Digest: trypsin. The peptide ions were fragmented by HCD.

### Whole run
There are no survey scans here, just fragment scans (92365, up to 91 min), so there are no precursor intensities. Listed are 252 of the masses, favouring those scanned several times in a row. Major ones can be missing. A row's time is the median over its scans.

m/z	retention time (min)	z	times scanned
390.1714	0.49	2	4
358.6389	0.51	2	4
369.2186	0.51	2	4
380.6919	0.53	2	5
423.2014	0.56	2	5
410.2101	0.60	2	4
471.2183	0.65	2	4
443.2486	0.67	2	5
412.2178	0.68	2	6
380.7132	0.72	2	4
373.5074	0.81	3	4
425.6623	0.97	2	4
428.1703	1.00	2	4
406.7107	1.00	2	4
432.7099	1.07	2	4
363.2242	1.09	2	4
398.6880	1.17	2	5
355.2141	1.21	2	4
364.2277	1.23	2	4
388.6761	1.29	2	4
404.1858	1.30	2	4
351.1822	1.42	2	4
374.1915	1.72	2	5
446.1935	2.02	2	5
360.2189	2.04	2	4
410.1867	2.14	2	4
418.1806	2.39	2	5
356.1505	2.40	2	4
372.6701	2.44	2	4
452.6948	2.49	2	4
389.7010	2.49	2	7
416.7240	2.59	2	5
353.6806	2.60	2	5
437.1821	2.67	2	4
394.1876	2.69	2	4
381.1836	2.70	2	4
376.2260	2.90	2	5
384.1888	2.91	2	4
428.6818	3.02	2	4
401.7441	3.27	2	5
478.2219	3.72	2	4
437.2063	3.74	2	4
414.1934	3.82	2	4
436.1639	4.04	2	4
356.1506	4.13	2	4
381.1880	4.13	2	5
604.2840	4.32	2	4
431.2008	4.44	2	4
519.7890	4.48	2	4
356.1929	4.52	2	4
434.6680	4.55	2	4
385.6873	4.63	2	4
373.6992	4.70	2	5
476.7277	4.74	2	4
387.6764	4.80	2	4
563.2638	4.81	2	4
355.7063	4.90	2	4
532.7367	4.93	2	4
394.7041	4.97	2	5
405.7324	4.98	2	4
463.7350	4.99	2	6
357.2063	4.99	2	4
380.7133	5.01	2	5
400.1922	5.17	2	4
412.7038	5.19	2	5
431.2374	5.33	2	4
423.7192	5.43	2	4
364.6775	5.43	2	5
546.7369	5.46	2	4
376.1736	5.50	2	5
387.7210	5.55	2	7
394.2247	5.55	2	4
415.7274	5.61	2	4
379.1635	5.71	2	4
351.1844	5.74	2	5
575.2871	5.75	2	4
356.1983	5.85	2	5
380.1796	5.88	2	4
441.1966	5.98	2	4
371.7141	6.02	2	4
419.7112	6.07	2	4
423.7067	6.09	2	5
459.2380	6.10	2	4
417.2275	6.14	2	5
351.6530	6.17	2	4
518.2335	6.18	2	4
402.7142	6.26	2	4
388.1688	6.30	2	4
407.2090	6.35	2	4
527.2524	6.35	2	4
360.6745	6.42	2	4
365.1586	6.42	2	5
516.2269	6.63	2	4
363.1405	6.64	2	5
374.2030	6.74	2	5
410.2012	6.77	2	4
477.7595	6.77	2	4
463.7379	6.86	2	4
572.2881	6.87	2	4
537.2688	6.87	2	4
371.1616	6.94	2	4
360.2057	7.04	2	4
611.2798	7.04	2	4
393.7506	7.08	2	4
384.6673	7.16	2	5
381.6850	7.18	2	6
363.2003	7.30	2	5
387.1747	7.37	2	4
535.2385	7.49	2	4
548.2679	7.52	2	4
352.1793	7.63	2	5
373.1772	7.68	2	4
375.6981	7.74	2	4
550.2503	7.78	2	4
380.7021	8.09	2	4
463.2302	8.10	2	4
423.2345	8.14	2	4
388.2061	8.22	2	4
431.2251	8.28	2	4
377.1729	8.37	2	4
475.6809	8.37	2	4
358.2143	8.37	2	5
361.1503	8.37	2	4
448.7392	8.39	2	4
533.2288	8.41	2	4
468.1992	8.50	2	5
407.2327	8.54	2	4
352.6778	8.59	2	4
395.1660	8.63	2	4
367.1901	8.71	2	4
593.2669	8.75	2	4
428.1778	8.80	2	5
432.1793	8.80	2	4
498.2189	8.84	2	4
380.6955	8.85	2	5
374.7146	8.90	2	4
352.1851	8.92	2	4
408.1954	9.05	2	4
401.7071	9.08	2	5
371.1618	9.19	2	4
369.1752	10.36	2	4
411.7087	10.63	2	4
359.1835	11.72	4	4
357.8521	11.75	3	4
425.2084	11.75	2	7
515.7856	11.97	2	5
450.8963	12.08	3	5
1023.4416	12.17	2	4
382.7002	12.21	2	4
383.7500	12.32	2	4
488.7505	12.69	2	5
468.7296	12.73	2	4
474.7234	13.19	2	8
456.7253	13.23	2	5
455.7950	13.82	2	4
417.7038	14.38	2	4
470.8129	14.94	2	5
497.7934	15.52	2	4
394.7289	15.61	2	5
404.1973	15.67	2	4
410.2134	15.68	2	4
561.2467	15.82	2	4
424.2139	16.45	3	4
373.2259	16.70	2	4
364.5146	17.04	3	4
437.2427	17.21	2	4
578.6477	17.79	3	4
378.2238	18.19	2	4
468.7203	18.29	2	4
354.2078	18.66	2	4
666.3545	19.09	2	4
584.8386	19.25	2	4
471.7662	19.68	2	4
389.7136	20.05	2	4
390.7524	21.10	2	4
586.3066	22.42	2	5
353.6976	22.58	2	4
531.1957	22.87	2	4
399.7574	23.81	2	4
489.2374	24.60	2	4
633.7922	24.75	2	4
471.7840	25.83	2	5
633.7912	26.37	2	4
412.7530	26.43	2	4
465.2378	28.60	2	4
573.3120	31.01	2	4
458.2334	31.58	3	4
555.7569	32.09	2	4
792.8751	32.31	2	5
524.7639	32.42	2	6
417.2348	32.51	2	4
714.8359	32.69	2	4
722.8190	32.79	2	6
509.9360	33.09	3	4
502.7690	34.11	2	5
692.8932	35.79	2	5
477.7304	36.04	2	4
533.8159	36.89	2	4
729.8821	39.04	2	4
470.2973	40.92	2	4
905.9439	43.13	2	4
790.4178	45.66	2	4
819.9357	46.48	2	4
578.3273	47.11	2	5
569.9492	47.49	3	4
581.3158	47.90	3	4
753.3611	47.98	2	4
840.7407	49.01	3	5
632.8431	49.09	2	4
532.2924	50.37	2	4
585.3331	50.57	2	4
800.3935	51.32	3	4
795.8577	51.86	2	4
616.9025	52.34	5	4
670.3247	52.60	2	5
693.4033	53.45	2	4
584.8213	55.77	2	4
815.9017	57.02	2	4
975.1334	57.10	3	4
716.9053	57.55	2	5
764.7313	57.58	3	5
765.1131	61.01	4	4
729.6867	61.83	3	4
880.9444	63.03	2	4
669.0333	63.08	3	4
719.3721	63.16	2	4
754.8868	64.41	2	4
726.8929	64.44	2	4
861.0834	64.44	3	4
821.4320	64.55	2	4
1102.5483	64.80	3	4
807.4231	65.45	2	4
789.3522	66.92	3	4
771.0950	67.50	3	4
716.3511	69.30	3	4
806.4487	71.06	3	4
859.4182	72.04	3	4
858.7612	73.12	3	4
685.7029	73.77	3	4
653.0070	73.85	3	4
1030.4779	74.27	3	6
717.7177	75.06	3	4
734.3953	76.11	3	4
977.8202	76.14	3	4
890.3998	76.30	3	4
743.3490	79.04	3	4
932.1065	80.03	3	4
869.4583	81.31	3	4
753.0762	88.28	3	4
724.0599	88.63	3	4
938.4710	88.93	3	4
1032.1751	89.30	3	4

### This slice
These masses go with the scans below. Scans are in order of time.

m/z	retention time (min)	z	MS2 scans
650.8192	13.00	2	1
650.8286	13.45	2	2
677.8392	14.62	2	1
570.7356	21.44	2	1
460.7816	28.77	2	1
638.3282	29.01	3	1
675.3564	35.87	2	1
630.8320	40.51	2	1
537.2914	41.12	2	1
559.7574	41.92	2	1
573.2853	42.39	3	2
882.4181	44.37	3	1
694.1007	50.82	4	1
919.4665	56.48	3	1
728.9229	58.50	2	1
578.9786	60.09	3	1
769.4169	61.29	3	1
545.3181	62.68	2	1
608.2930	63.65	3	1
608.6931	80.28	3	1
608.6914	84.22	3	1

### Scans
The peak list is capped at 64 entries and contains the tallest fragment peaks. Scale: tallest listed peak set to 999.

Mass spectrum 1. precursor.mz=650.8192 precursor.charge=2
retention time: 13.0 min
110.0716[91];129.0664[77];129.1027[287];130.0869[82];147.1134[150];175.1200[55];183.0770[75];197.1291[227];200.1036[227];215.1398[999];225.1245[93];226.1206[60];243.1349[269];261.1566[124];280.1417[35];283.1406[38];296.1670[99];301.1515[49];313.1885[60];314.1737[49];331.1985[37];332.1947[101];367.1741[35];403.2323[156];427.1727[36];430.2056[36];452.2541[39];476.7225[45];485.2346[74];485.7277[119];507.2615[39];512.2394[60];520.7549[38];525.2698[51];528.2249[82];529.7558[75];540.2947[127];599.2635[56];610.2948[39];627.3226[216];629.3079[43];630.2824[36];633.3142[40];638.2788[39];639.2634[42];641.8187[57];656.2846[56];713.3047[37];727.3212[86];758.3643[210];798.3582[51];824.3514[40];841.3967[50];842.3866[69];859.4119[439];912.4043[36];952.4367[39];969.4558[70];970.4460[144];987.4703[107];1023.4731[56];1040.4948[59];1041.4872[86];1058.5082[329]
Sequence: EIAQTMSHAANK (confidence 99%)
Peaks accounted for:
* 147.1134 = y1
* 261.1566 = y2
* 332.1947 = y3
* 403.2323 = y4
* 540.2947 = y5
* 627.3226 = y6
* 758.3643 = y7
* 859.4119 = y8
* 430.2056 = y8 2+
* 987.4703 = y9
* 1058.5082 = y10
* 529.7558 = y10 2+
* 243.1349 = b2
* 314.1737 = b3
* 969.4558 = b9
* 485.2346 = b9 2+
* 1040.4948 = b10
* 129.1027 = y1-H2O
* 130.0869 = y1-NH3
* 610.2948 = y6-NH3
* 841.3967 = y8-H2O
* 842.3866 = y8-NH3
* 970.4460 = y9-NH3
* 485.7277 = y9-NH3 2+
* 1041.4872 = y10-NH3
* 225.1245 = b2-H2O
* 525.2698 = b5-H2O
* 512.2394 = b10-NH3 2+
* 215.1398 = a2
* 641.8187 = parent-H2O 2+
* 200.1036 = AQ internal
* 280.1417 = HAA internal
* 283.1406 = AQT-H2O internal
* 301.1515 = AQT internal
* 313.1885 = IAQ internal
* 367.1741 = SHAA internal
* 110.0716 = imm. H

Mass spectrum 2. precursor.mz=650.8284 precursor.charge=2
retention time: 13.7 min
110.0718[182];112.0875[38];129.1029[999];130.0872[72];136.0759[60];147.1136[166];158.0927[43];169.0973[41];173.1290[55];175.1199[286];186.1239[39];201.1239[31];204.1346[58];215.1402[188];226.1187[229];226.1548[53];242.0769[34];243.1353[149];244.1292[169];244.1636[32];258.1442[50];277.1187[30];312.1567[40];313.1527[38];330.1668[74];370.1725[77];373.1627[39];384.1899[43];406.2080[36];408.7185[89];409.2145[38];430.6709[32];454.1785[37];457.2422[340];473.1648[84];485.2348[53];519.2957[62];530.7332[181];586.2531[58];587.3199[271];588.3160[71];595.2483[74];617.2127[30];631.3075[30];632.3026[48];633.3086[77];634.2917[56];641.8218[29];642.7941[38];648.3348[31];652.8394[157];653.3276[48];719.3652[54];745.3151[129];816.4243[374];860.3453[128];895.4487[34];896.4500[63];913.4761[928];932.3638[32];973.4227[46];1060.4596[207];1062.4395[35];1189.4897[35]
Sequence: GSDKPPAELGSSR (confidence 99%)
Peaks accounted for:
* 175.1199 = y1
* 406.2080 = y4
* 519.2957 = y5
* 648.3348 = y6
* 719.3652 = y7
* 816.4243 = y8
* 408.7185 = y8 2+
* 913.4761 = y9
* 457.2422 = y9 2+
* 485.2348 = b5
* 653.3276 = b7
* 895.4487 = b9
* 158.0927 = y1-NH3
* 631.3075 = y6-NH3
* 896.4500 = y9-NH3
* 242.0769 = b3-H2O
* 370.1725 = b4-H2O
* 641.8218 = parent-H2O 2+
* 258.1442 = LGS internal
* 112.0875 = imm. R-NH3

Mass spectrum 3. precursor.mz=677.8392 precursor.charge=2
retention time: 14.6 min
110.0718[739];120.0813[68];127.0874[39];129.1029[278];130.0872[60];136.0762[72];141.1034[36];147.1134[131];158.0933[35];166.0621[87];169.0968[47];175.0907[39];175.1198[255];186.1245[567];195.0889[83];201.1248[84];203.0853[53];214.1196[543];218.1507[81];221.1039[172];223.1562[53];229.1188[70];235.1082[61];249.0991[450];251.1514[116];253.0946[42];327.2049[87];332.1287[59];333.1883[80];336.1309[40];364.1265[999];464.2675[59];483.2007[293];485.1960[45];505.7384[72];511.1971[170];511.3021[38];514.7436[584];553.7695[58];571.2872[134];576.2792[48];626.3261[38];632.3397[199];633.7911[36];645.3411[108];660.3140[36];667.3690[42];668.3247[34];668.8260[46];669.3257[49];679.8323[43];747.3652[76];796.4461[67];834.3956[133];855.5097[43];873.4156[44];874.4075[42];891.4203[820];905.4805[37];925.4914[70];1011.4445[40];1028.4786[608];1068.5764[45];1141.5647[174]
Sequence: NVIHGSDAVESAR (confidence 99%)
Peaks accounted for:
* 175.1198 = y1
* 333.1883 = y3
* 632.3397 = y6
* 747.3652 = y7
* 834.3956 = y8
* 891.4203 = y9
* 1028.4786 = y10
* 514.7436 = y10 2+
* 1141.5647 = y11
* 571.2872 = y11 2+
* 214.1196 = b2
* 327.2049 = b3
* 464.2675 = b4
* 158.0933 = y1-NH3
* 873.4156 = y9-H2O
* 1011.4445 = y10-NH3
* 505.7384 = y10-H2O 2+
* 186.1245 = a2
* 669.3257 = parent-NH3 2+
* 195.0889 = HG internal
* 201.1248 = VE-CO internal
* 223.1562 = IH-CO internal
* 229.1188 = VE internal
* 251.1514 = IH internal
* 110.0718 = imm. H

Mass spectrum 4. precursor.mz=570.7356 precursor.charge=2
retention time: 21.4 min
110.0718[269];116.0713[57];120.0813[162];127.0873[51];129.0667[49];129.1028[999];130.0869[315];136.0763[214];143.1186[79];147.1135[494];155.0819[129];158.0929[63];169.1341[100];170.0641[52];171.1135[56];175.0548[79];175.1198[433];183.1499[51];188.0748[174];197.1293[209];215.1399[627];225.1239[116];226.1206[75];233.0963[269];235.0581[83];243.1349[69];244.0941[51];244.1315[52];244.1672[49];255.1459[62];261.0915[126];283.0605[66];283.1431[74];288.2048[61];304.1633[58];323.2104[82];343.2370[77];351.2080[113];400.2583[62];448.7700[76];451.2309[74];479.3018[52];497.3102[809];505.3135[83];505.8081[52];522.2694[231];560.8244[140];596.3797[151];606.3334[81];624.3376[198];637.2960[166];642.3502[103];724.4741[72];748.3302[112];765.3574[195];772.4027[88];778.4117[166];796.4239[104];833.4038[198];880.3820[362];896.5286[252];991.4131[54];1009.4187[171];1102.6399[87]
Sequence: MEDQDAFER (confidence 99%)
Peaks accounted for:
* 175.1198 = y1
* 304.1633 = y2
* 451.2309 = y3
* 522.2694 = y4
* 637.2960 = y5
* 765.3574 = y6
* 880.3820 = y7
* 1009.4187 = y8
* 261.0915 = b2
* 158.0929 = y1-NH3
* 748.3302 = y6-NH3
* 991.4131 = y8-H2O
* 233.0963 = a2
* 120.0813 = imm. F
Likely interfering peptide: ELGDKVPGPVK, 2+, precursor 569.83. Ions: y1 147.1135, b2 243.1349, y3 343.2370, y4 400.2583, y5 497.3102, y6 596.3797, b6 642.3502, y7 724.4741, b8 796.4239, y9 896.5286

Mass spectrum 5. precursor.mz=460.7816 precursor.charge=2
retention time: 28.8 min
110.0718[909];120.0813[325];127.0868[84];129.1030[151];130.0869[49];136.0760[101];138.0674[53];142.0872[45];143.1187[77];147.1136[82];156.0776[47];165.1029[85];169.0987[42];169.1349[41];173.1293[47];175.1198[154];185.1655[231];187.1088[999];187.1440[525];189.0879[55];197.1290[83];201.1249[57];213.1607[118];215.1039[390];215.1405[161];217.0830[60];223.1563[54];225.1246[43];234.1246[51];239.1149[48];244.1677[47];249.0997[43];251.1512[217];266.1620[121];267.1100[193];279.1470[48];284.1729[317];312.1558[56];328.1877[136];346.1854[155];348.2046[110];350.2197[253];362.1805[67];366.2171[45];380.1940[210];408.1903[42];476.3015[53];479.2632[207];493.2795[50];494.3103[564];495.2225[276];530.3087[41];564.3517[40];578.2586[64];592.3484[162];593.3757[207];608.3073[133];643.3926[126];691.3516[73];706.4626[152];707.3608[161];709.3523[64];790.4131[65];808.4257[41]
Sequence: DVLVPLHK (confidence 99%)
Peaks accounted for:
* 147.1136 = y1
* 284.1729 = y2
* 494.3103 = y4
* 593.3757 = y5
* 706.4626 = y6
* 215.1039 = b2
* 328.1877 = b3
* 129.1030 = y1-H2O
* 130.0869 = y1-NH3
* 266.1620 = y2-H2O
* 476.3015 = y4-H2O
* 187.1088 = a2
* 348.2046 = PLH internal
* 110.0718 = imm. H

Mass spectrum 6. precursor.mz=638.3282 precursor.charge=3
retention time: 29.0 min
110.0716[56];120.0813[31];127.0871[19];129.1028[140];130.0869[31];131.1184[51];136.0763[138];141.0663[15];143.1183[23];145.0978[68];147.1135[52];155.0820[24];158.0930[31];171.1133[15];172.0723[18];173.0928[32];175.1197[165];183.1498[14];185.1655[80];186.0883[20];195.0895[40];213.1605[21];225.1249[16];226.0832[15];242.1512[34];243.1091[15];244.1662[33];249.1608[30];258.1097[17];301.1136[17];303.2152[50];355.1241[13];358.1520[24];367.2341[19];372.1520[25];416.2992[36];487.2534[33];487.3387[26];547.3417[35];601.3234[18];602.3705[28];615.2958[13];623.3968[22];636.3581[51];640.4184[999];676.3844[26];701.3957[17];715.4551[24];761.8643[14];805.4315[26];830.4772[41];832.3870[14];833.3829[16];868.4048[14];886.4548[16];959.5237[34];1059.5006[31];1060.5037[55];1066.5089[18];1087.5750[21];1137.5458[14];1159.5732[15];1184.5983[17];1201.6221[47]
Sequence: IQNGEAVNQEDIDALKR (confidence 99%)
Peaks accounted for:
* 175.1197 = y1
* 303.2152 = y2
* 416.2992 = y3
* 487.3387 = y4
* 602.3705 = y5
* 715.4551 = y6
* 830.4772 = y7
* 959.5237 = y8
* 1087.5750 = y9
* 1201.6221 = y10
* 601.3234 = y10 2+
* 242.1512 = b2
* 158.0930 = y1-NH3
* 1184.5983 = y10-NH3
* 225.1249 = b2-NH3

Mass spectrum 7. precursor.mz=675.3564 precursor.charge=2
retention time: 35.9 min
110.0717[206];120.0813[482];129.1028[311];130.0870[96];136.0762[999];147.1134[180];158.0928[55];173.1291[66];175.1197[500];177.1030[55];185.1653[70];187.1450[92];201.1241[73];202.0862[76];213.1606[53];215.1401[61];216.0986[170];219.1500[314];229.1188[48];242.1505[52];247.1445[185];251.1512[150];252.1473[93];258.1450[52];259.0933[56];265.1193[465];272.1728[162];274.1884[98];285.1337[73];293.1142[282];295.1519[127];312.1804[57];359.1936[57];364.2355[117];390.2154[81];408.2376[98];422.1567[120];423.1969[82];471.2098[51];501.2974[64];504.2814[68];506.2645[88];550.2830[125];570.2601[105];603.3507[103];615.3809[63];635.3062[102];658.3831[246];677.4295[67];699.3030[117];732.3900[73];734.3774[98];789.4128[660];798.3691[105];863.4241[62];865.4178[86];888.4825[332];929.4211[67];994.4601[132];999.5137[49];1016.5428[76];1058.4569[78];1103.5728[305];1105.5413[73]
Sequence: VFSQVGEVTEVR (confidence 99%)
Peaks accounted for:
* 175.1197 = y1
* 274.1884 = y2
* 504.2814 = y4
* 603.3507 = y5
* 732.3900 = y6
* 789.4128 = y7
* 888.4825 = y8
* 1016.5428 = y9
* 1103.5728 = y10
* 247.1445 = b2
* 158.0928 = y1-NH3
* 999.5137 = y9-NH3
* 219.1500 = a2
* 120.0813 = imm. F

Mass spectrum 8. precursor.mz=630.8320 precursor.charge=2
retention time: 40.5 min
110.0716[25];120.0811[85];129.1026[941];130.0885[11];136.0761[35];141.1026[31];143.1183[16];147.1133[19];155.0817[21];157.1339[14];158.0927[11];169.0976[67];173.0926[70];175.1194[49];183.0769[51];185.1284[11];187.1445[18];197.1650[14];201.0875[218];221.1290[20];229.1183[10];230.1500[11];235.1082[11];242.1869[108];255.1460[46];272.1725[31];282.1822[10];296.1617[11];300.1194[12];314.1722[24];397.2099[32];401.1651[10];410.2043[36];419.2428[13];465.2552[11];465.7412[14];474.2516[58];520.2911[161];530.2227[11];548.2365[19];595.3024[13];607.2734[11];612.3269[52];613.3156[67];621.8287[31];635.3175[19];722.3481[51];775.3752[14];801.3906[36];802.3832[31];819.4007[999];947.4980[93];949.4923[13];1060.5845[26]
Sequence: EALKPSDTFPR (confidence 99%)
Peaks accounted for:
* 175.1194 = y1
* 272.1725 = y2
* 419.2428 = y3
* 520.2911 = y4
* 635.3175 = y5
* 722.3481 = y6
* 819.4007 = y7
* 410.2043 = y7 2+
* 947.4980 = y8
* 474.2516 = y8 2+
* 1060.5845 = y9
* 201.0875 = b2
* 314.1722 = b3
* 158.0927 = y1-NH3
* 255.1460 = y2-NH3
* 801.3906 = y7-H2O
* 802.3832 = y7-NH3
* 465.7412 = y8-NH3 2+
* 183.0769 = b2-H2O
* 296.1617 = b3-H2O
* 173.0926 = a2
* 621.8287 = parent-H2O 2+
* 157.1339 = AL-CO internal
* 185.1284 = AL internal
* 242.1869 = LK internal
* 300.1194 = PSD internal
* 401.1651 = PSDT internal
* 548.2365 = PSDTF internal
* 120.0811 = imm. F

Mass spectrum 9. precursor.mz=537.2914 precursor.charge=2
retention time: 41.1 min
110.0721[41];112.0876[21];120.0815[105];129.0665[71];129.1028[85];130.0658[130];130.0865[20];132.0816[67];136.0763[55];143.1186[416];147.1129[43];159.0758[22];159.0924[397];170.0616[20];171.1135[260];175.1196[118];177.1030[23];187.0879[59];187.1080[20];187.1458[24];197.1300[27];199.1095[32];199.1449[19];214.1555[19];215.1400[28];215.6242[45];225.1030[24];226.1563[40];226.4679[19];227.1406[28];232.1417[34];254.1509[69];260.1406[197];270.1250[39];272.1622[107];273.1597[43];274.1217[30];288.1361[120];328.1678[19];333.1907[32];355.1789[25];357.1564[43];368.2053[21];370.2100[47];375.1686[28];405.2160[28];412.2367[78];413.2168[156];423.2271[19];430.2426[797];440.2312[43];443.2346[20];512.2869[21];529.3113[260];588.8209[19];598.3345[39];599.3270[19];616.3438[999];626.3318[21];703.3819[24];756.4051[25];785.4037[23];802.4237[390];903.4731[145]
Sequence: GLTWSVPTGR (confidence 99%)
Peaks accounted for:
* 175.1196 = y1
* 232.1417 = y2
* 333.1907 = y3
* 430.2426 = y4
* 529.3113 = y5
* 616.3438 = y6
* 802.4237 = y7
* 903.4731 = y8
* 171.1135 = b2
* 272.1622 = b3
* 412.2367 = y4-H2O
* 413.2168 = y4-NH3
* 512.2869 = y5-NH3
* 598.3345 = y6-H2O
* 785.4037 = y7-NH3
* 443.2346 = y8-H2O 2+
* 254.1509 = b3-H2O
* 440.2312 = b4-H2O
* 626.3318 = b6-H2O
* 143.1186 = a2
* 159.0758 = TG internal
* 187.1080 = SV internal
* 187.1458 = LT-CO internal
* 197.1300 = VP internal
* 199.1095 = PT internal
* 215.1400 = LT internal
* 260.1406 = TW-CO internal
* 270.1250 = TW-H2O internal
* 274.1217 = WS internal
* 288.1361 = TW internal
* 357.1564 = TWS-H2O internal
* 375.1686 = TWS internal
* 112.0876 = imm. R-NH3
* 159.0924 = imm. W

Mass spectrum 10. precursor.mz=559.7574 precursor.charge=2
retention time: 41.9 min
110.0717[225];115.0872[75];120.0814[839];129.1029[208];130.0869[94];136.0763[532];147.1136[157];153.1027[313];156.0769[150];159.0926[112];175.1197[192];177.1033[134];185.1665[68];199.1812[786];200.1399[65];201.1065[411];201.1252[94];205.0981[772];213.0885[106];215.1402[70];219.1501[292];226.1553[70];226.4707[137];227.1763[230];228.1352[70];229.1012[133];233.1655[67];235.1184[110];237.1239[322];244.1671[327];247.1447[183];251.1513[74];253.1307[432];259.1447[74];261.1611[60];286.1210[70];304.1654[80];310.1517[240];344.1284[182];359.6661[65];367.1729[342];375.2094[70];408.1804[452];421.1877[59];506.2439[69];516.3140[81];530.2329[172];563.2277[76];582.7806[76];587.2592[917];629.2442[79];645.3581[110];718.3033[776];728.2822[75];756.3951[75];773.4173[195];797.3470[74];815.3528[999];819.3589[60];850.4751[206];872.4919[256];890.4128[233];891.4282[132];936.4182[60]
Sequence: FGVPMGYGGPH (confidence 99%)
Peaks accounted for:
* 156.0769 = y1
* 253.1307 = y2
* 310.1517 = y3
* 367.1729 = y4
* 530.2329 = y5
* 587.2592 = y6
* 718.3033 = y7
* 815.3528 = y8
* 408.1804 = y8 2+
* 205.0981 = b2
* 304.1654 = b3
* 235.1184 = y2-H2O
* 177.1033 = a2
* 201.1065 = PM-CO internal
* 229.1012 = PM internal
* 286.1210 = PMG internal
* 563.2277 = PMGYGG internal
* 110.0717 = imm. H
* 120.0814 = imm. F
* 136.0763 = imm. Y

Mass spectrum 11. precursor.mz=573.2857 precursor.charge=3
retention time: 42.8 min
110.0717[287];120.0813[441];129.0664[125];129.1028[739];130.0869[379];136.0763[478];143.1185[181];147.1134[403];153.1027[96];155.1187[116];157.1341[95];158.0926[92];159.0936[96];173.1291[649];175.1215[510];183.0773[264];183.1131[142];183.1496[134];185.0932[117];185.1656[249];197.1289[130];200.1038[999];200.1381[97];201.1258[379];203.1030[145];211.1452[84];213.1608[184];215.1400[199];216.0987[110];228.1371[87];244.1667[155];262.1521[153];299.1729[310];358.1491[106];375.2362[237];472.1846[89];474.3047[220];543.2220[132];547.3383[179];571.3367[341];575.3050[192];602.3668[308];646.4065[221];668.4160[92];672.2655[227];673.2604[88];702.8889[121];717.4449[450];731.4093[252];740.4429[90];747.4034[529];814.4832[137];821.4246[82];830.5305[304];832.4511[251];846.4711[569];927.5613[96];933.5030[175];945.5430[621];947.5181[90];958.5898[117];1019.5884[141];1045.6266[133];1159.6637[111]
Sequence: PMENAELTTEQVLSR (confidence 99%)
Peaks accounted for:
* 175.1215 = y1
* 262.1521 = y2
* 375.2362 = y3
* 474.3047 = y4
* 602.3668 = y5
* 731.4093 = y6
* 832.4511 = y7
* 933.5030 = y8
* 358.1491 = b3
* 472.1846 = b4
* 543.2220 = b5
* 672.2655 = b6
* 158.0926 = y1-NH3

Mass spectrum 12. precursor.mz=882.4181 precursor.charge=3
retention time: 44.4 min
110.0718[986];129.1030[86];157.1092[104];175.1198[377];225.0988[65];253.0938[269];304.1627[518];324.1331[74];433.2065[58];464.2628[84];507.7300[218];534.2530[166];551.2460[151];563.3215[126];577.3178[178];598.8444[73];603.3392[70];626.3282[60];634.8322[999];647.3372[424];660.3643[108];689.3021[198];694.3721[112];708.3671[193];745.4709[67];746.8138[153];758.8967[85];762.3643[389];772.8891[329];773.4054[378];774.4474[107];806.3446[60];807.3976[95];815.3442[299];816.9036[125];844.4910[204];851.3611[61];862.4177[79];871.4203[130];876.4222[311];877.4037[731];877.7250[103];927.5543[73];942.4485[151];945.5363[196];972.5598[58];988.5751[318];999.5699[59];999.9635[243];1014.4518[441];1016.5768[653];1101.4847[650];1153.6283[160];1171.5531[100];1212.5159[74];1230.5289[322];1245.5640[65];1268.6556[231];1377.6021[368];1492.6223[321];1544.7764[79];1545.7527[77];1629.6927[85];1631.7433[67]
Sequence: RIWFGIATAHDFESHDDITEER (confidence 99%)
Peaks accounted for:
* 175.1198 = y1
* 304.1627 = y2
* 433.2065 = y3
* 534.2530 = y4
* 647.3372 = y5
* 762.3643 = y6
* 1014.4518 = y8
* 507.7300 = y8 2+
* 1101.4847 = y9
* 551.2460 = y9 2+
* 1230.5289 = y10
* 1377.6021 = y11
* 689.3021 = y11 2+
* 1492.6223 = y12
* 746.8138 = y12 2+
* 1629.6927 = y13
* 815.3442 = y13 2+
* 603.3392 = b4
* 660.3643 = b5
* 844.4910 = b7
* 945.5363 = b8
* 1016.5768 = b9
* 1153.6283 = b10
* 577.3178 = b10 2+
* 1268.6556 = b11
* 634.8322 = b11 2+
* 708.3671 = b12 2+
* 1544.7764 = b13
* 772.8891 = b13 2+
* 942.4485 = b16 2+
* 999.9635 = b17 2+
* 1171.5531 = b20 2+
* 157.1092 = y1-H2O
* 1212.5159 = y10-H2O
* 806.3446 = y13-H2O 2+
* 464.2628 = b8-H2O 2+
* 807.3976 = b14-H2O 2+
* 988.5751 = a9
* 876.4222 = parent-H2O 3+
* 225.0988 = SH internal
* 253.0938 = HD internal
* 324.1331 = AHD internal
* 110.0718 = imm. H

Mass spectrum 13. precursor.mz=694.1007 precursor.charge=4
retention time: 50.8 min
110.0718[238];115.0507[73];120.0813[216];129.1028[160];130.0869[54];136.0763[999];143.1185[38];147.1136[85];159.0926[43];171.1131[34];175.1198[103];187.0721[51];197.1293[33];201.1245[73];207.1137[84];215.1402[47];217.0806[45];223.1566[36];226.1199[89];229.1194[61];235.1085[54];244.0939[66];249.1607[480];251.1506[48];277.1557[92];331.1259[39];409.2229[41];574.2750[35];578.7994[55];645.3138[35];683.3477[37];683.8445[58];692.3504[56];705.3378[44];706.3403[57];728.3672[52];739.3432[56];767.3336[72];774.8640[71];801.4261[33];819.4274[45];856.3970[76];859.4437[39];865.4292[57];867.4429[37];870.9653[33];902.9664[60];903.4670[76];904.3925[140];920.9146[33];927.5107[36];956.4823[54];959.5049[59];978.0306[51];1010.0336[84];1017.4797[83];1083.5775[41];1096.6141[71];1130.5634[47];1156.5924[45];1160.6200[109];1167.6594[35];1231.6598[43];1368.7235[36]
Sequence: YLGGESFTLADLHHAPVVHYLM[Oxidation]GTK as its M+1 isotope (confidence 99%)
Peaks accounted for:
* 147.1136 = y1
* 728.3672 = y6
* 865.4292 = y7
* 1160.6200 = y10
* 1231.6598 = y11
* 1368.7235 = y12
* 867.4429 = y15 2+
* 902.9664 = y16 2+
* 959.5049 = y17 2+
* 1010.0336 = y18 2+
* 1083.5775 = y19 2+
* 277.1557 = b2
* 129.1028 = y1-H2O
* 130.0869 = y1-NH3
* 1096.6141 = y10-CH4SO
* 1167.6594 = y11-CH4SO
* 801.4261 = y14-NH3 2+
* 870.9653 = y16-CH4SO 2+
* 927.5107 = y17-CH4SO 2+
* 978.0306 = y18-CH4SO 2+
* 249.1607 = a2
* 115.0507 = GG internal
* 143.1185 = LG-CO internal
* 171.1131 = LG internal
* 187.0721 = GE internal
* 197.1293 = PV internal
* 201.1245 = DL-CO internal
* 207.1137 = SF-CO internal
* 215.1402 = TL internal
* 223.1566 = LH-CO internal
* 229.1194 = DL internal
* 235.1085 = SF internal
* 244.0939 = GGE internal
* 251.1506 = LH internal
* 331.1259 = GGES internal
* 110.0718 = imm. H
* 120.0813 = imm. F
* 136.0763 = imm. Y
* 903.4670 = y16 2+ isotope

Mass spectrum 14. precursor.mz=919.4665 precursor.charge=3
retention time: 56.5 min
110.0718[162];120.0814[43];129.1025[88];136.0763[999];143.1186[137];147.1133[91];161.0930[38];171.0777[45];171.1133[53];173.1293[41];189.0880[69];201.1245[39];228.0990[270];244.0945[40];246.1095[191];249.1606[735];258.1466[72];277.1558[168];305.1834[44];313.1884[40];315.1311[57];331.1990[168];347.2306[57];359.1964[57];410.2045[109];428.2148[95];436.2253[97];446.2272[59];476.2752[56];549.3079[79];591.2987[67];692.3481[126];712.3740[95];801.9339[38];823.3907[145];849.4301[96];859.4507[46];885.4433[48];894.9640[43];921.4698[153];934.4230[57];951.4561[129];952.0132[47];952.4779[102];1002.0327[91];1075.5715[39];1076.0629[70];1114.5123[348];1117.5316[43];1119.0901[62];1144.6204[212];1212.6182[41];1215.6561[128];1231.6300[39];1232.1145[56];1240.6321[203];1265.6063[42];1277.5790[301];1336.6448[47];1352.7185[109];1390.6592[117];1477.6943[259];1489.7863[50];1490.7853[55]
Sequence: YLGGESFTLADLHHAPVVHYLMGTK (confidence 99%)
Peaks accounted for:
* 147.1133 = y1
* 305.1834 = y3
* 436.2253 = y4
* 549.3079 = y5
* 712.3740 = y6
* 849.4301 = y7
* 1144.6204 = y10
* 1215.6561 = y11
* 1352.7185 = y12
* 1489.7863 = y13
* 801.9339 = y14 2+
* 859.4507 = y15 2+
* 894.9640 = y16 2+
* 1002.0327 = y18 2+
* 1075.5715 = y19 2+
* 1119.0901 = y20 2+
* 1240.6321 = y23 2+
* 277.1558 = b2
* 129.1025 = y1-H2O
* 1231.6300 = y23-H2O 2+
* 1232.1145 = y23-NH3 2+
* 249.1606 = a2
* 143.1186 = LG-CO internal
* 171.1133 = LG internal
* 244.0945 = GGE internal
* 110.0718 = imm. H
* 120.0814 = imm. F
* 136.0763 = imm. Y
* 1490.7853 = y13 isotope
Likely interfering peptide: STGISLYYQMTDESLK, 2+, precursor 918.44. Ions: b2 189.0880, b3 246.1095, y3 347.2306, b4 359.1964, b5 446.2272, y4 476.2752, y5 591.2987, y6 692.3481, y7 823.3907, b8 885.4433, y9 1114.5123, y10 1277.5790, y11 1390.6592, y12 1477.6943

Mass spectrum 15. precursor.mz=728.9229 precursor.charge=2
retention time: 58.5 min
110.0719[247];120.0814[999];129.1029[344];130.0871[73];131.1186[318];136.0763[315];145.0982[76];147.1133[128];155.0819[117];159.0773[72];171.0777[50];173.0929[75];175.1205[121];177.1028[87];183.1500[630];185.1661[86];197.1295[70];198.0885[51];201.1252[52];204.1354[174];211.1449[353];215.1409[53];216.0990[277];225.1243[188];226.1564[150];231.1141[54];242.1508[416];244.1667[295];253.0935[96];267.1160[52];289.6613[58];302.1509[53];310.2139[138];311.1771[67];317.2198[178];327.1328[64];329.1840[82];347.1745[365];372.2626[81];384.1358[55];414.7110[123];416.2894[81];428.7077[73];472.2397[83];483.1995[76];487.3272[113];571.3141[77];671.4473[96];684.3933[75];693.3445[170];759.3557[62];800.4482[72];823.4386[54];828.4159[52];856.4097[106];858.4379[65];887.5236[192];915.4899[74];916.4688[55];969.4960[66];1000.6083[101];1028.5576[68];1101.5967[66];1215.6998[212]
Sequence: IQSQLSEALAVIGK (confidence 99%)
Peaks accounted for:
* 147.1133 = y1
* 204.1354 = y2
* 317.2198 = y3
* 416.2894 = y4
* 487.3272 = y5
* 671.4473 = y7
* 887.5236 = y9
* 1000.6083 = y10
* 1215.6998 = y12
* 242.1508 = b2
* 329.1840 = b3
* 129.1029 = y1-H2O
* 130.0871 = y1-NH3
* 225.1243 = b2-NH3

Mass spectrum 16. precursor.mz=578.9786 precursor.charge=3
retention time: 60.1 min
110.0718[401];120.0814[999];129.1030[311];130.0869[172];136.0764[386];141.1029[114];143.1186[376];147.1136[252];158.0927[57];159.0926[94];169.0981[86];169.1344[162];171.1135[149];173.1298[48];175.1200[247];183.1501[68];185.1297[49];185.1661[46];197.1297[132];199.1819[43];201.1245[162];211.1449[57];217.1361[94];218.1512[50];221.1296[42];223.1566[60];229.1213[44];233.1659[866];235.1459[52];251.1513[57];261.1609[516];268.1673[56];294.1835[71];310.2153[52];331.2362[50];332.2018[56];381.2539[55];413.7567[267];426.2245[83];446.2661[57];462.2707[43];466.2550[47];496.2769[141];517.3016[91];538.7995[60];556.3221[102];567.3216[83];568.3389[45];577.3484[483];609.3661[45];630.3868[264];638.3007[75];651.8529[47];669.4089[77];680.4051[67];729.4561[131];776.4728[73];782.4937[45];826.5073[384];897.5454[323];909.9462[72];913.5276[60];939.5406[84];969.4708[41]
Sequence: GLVYPEHYFVE[Methyl]VLR (confidence 35%)
Peaks accounted for:
* 175.1200 = y1
* 776.4728 = y6
* 939.5406 = y7
* 538.7995 = y8 2+
* 651.8529 = y10 2+
* 171.1135 = b2
* 158.0927 = y1-NH3
* 143.1186 = a2
* 110.0718 = imm. H
* 120.0814 = imm. F
* 136.0764 = imm. Y

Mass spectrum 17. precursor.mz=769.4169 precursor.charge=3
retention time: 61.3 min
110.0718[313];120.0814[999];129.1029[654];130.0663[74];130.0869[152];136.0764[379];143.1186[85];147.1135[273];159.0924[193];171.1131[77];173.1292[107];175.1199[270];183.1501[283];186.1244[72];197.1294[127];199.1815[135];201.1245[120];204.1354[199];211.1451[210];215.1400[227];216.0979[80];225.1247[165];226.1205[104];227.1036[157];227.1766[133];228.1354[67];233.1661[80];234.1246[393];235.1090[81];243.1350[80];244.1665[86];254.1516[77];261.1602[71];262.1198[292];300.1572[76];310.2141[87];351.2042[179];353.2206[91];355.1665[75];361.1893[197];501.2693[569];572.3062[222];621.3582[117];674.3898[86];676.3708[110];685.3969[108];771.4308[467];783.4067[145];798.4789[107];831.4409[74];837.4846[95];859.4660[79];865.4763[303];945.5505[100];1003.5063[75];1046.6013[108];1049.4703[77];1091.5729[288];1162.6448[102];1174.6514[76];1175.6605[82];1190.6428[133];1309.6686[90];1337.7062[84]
Sequence: unknown

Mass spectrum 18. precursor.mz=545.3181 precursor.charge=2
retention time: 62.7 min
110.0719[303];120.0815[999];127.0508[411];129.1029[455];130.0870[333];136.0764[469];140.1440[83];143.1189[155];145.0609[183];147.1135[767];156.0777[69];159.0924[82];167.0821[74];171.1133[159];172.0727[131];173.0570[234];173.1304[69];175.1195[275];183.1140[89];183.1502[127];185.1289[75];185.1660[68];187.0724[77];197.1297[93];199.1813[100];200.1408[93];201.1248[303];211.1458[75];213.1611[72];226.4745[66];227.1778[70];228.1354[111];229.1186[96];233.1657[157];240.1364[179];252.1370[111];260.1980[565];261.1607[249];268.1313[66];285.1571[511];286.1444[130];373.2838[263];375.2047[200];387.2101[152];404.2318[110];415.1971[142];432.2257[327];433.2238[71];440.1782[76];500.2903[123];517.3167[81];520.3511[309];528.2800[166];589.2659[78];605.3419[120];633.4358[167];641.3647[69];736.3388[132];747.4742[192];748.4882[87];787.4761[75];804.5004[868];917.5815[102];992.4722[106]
Sequence: GDLGNLFILK (confidence 99%)
Peaks accounted for:
* 147.1135 = y1
* 260.1980 = y2
* 373.2838 = y3
* 520.3511 = y4
* 633.4358 = y5
* 747.4742 = y6
* 804.5004 = y7
* 917.5815 = y8
* 173.0570 = b2
* 286.1444 = b3
* 129.1029 = y1-H2O
* 130.0870 = y1-NH3
* 787.4761 = y7-NH3
* 268.1313 = b3-H2O
* 440.1782 = b5-NH3
* 145.0609 = a2
* 143.1189 = LG-CO internal
* 171.1133 = LG internal
* 172.0727 = GN internal
* 199.1813 = IL-CO internal
* 200.1408 = NL-CO internal
* 201.1248 = DL-CO internal
* 227.1778 = IL internal
* 228.1354 = NL internal
* 229.1186 = DL internal
* 233.1657 = LF-CO internal
* 261.1607 = LF internal
* 285.1571 = LGN internal
* 375.2047 = NLF internal
* 432.2257 = GNLF internal
* 120.0815 = imm. F

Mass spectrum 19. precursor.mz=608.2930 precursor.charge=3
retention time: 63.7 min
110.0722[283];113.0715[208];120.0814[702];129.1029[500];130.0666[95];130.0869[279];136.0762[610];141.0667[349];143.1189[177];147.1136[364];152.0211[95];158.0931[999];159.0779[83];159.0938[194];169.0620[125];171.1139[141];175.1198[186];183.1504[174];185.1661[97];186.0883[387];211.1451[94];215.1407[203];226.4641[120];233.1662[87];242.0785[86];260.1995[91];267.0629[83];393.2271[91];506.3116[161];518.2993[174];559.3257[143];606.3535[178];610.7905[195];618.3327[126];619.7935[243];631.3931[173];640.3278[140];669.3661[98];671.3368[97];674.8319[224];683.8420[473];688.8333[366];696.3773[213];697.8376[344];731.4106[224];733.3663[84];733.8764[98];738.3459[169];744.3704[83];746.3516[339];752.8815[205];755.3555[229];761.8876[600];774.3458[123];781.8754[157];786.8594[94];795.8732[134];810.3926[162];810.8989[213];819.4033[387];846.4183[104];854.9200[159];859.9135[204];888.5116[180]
Sequence: unassigned

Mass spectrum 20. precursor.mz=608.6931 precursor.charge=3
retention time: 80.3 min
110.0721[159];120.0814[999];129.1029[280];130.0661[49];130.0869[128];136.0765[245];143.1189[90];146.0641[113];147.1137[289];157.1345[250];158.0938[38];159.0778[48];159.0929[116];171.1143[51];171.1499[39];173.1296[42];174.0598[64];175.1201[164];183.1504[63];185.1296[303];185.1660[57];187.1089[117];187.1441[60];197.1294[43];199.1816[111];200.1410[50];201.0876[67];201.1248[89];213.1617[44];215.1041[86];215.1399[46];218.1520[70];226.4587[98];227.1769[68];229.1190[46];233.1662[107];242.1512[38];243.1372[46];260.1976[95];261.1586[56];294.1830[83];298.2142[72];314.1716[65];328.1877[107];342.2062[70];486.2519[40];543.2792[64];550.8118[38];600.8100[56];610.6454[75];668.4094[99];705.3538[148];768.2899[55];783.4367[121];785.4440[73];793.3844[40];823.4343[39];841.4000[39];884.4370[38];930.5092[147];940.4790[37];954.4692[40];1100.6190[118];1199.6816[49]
Sequence: LALLDVVGIFDHSLAIK (confidence 99%)
Peaks accounted for:
* 147.1137 = y1
* 260.1976 = y2
* 668.4094 = y6
* 783.4367 = y7
* 930.5092 = y8
* 1100.6190 = y10
* 550.8118 = y10 2+
* 1199.6816 = y11
* 185.1296 = b2
* 298.2142 = b3
* 129.1029 = y1-H2O
* 130.0869 = y1-NH3
* 157.1345 = a2
* 143.1189 = GI-CO internal
* 171.1143 = GI internal
* 173.1296 = SL-CO internal
* 187.1089 = DV-CO internal
* 199.1816 = LL-CO internal
* 201.1248 = SL internal
* 215.1041 = DV internal
* 227.1769 = LL internal
* 229.1190 = LD internal
* 314.1716 = DVV internal
* 328.1877 = LDV internal
* 342.2062 = LLD internal
* 110.0721 = imm. H
* 120.0814 = imm. F

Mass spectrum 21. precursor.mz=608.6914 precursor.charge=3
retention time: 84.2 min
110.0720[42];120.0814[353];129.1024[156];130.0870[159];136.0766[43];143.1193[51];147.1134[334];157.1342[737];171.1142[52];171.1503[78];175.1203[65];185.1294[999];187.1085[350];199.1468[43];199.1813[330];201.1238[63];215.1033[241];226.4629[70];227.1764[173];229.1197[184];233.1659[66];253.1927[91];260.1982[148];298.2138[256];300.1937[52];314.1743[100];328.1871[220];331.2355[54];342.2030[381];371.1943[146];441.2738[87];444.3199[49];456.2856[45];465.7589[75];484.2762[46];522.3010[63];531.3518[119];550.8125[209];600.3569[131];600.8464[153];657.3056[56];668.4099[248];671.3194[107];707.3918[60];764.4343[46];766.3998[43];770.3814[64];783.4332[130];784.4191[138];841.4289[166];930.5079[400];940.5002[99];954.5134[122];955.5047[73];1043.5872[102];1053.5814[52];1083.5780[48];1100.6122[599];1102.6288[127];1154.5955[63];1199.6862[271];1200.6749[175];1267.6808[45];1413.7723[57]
Same precursor as scan 20, but 4 min later. The peaks in common include that scan's y1, y2, y6, y7, y8, y10, y10 2+ and y11.
Sequence: LALLDVVGIFDHSLAIK (confidence 99%)
Peaks accounted for:
* 147.1134 = y1
* 260.1982 = y2
* 331.2355 = y3
* 444.3199 = y4
* 531.3518 = y5
* 668.4099 = y6
* 783.4332 = y7
* 930.5079 = y8
* 465.7589 = y8 2+
* 1043.5872 = y9
* 522.3010 = y9 2+
* 1100.6122 = y10
* 550.8125 = y10 2+
* 1199.6862 = y11
* 1413.7723 = y13
* 707.3918 = y13 2+
* 185.1294 = b2
* 298.2138 = b3
* 129.1024 = y1-H2O
* 130.0870 = y1-NH3
* 1083.5780 = y10-NH3
* 157.1342 = a2
* 143.1193 = GI-CO internal
* 171.1142 = GI internal
* 171.1503 = VV-CO internal
* 187.1085 = DV-CO internal
* 199.1468 = VV internal
* 199.1813 = LL-CO internal
* 201.1238 = SL internal
* 215.1033 = DV internal
* 227.1764 = LL internal
* 229.1197 = LD internal
* 314.1743 = DVV internal
* 328.1871 = LDV internal
* 342.2030 = LLD internal
* 371.1943 = DVVG internal
* 441.2738 = LLDV internal
* 110.0720 = imm. H
* 120.0814 = imm. F

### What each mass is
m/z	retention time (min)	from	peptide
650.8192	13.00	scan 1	EIAQTMSHAANK
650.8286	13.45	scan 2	GSDKPPAELGSSR
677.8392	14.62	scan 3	NVIHGSDAVESAR
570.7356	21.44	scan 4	MEDQDAFER
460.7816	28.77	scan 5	DVLVPLHK
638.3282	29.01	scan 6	IQNGEAVNQEDIDALKR
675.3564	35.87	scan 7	VFSQVGEVTEVR
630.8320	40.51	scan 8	EALKPSDTFPR
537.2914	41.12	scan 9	GLTWSVPTGR
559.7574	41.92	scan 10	FGVPMGYGGPH
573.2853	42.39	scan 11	PMENAELTTEQVLSR
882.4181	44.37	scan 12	RIWFGIATAHDFESHDDITEER
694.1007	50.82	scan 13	YLGGESFTLADLHHAPVVHYLM[Oxidation]GTK as its M+1 isotope
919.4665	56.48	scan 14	YLGGESFTLADLHHAPVVHYLMGTK
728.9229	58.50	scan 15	IQSQLSEALAVIGK
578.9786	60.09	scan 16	GLVYPEHYFVE[Methyl]VLR (only a guess)
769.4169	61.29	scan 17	unknown
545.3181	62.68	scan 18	GDLGNLFILK
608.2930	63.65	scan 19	unknown
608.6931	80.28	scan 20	LALLDVVGIFDHSLAIK
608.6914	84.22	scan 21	LALLDVVGIFDHSLAIK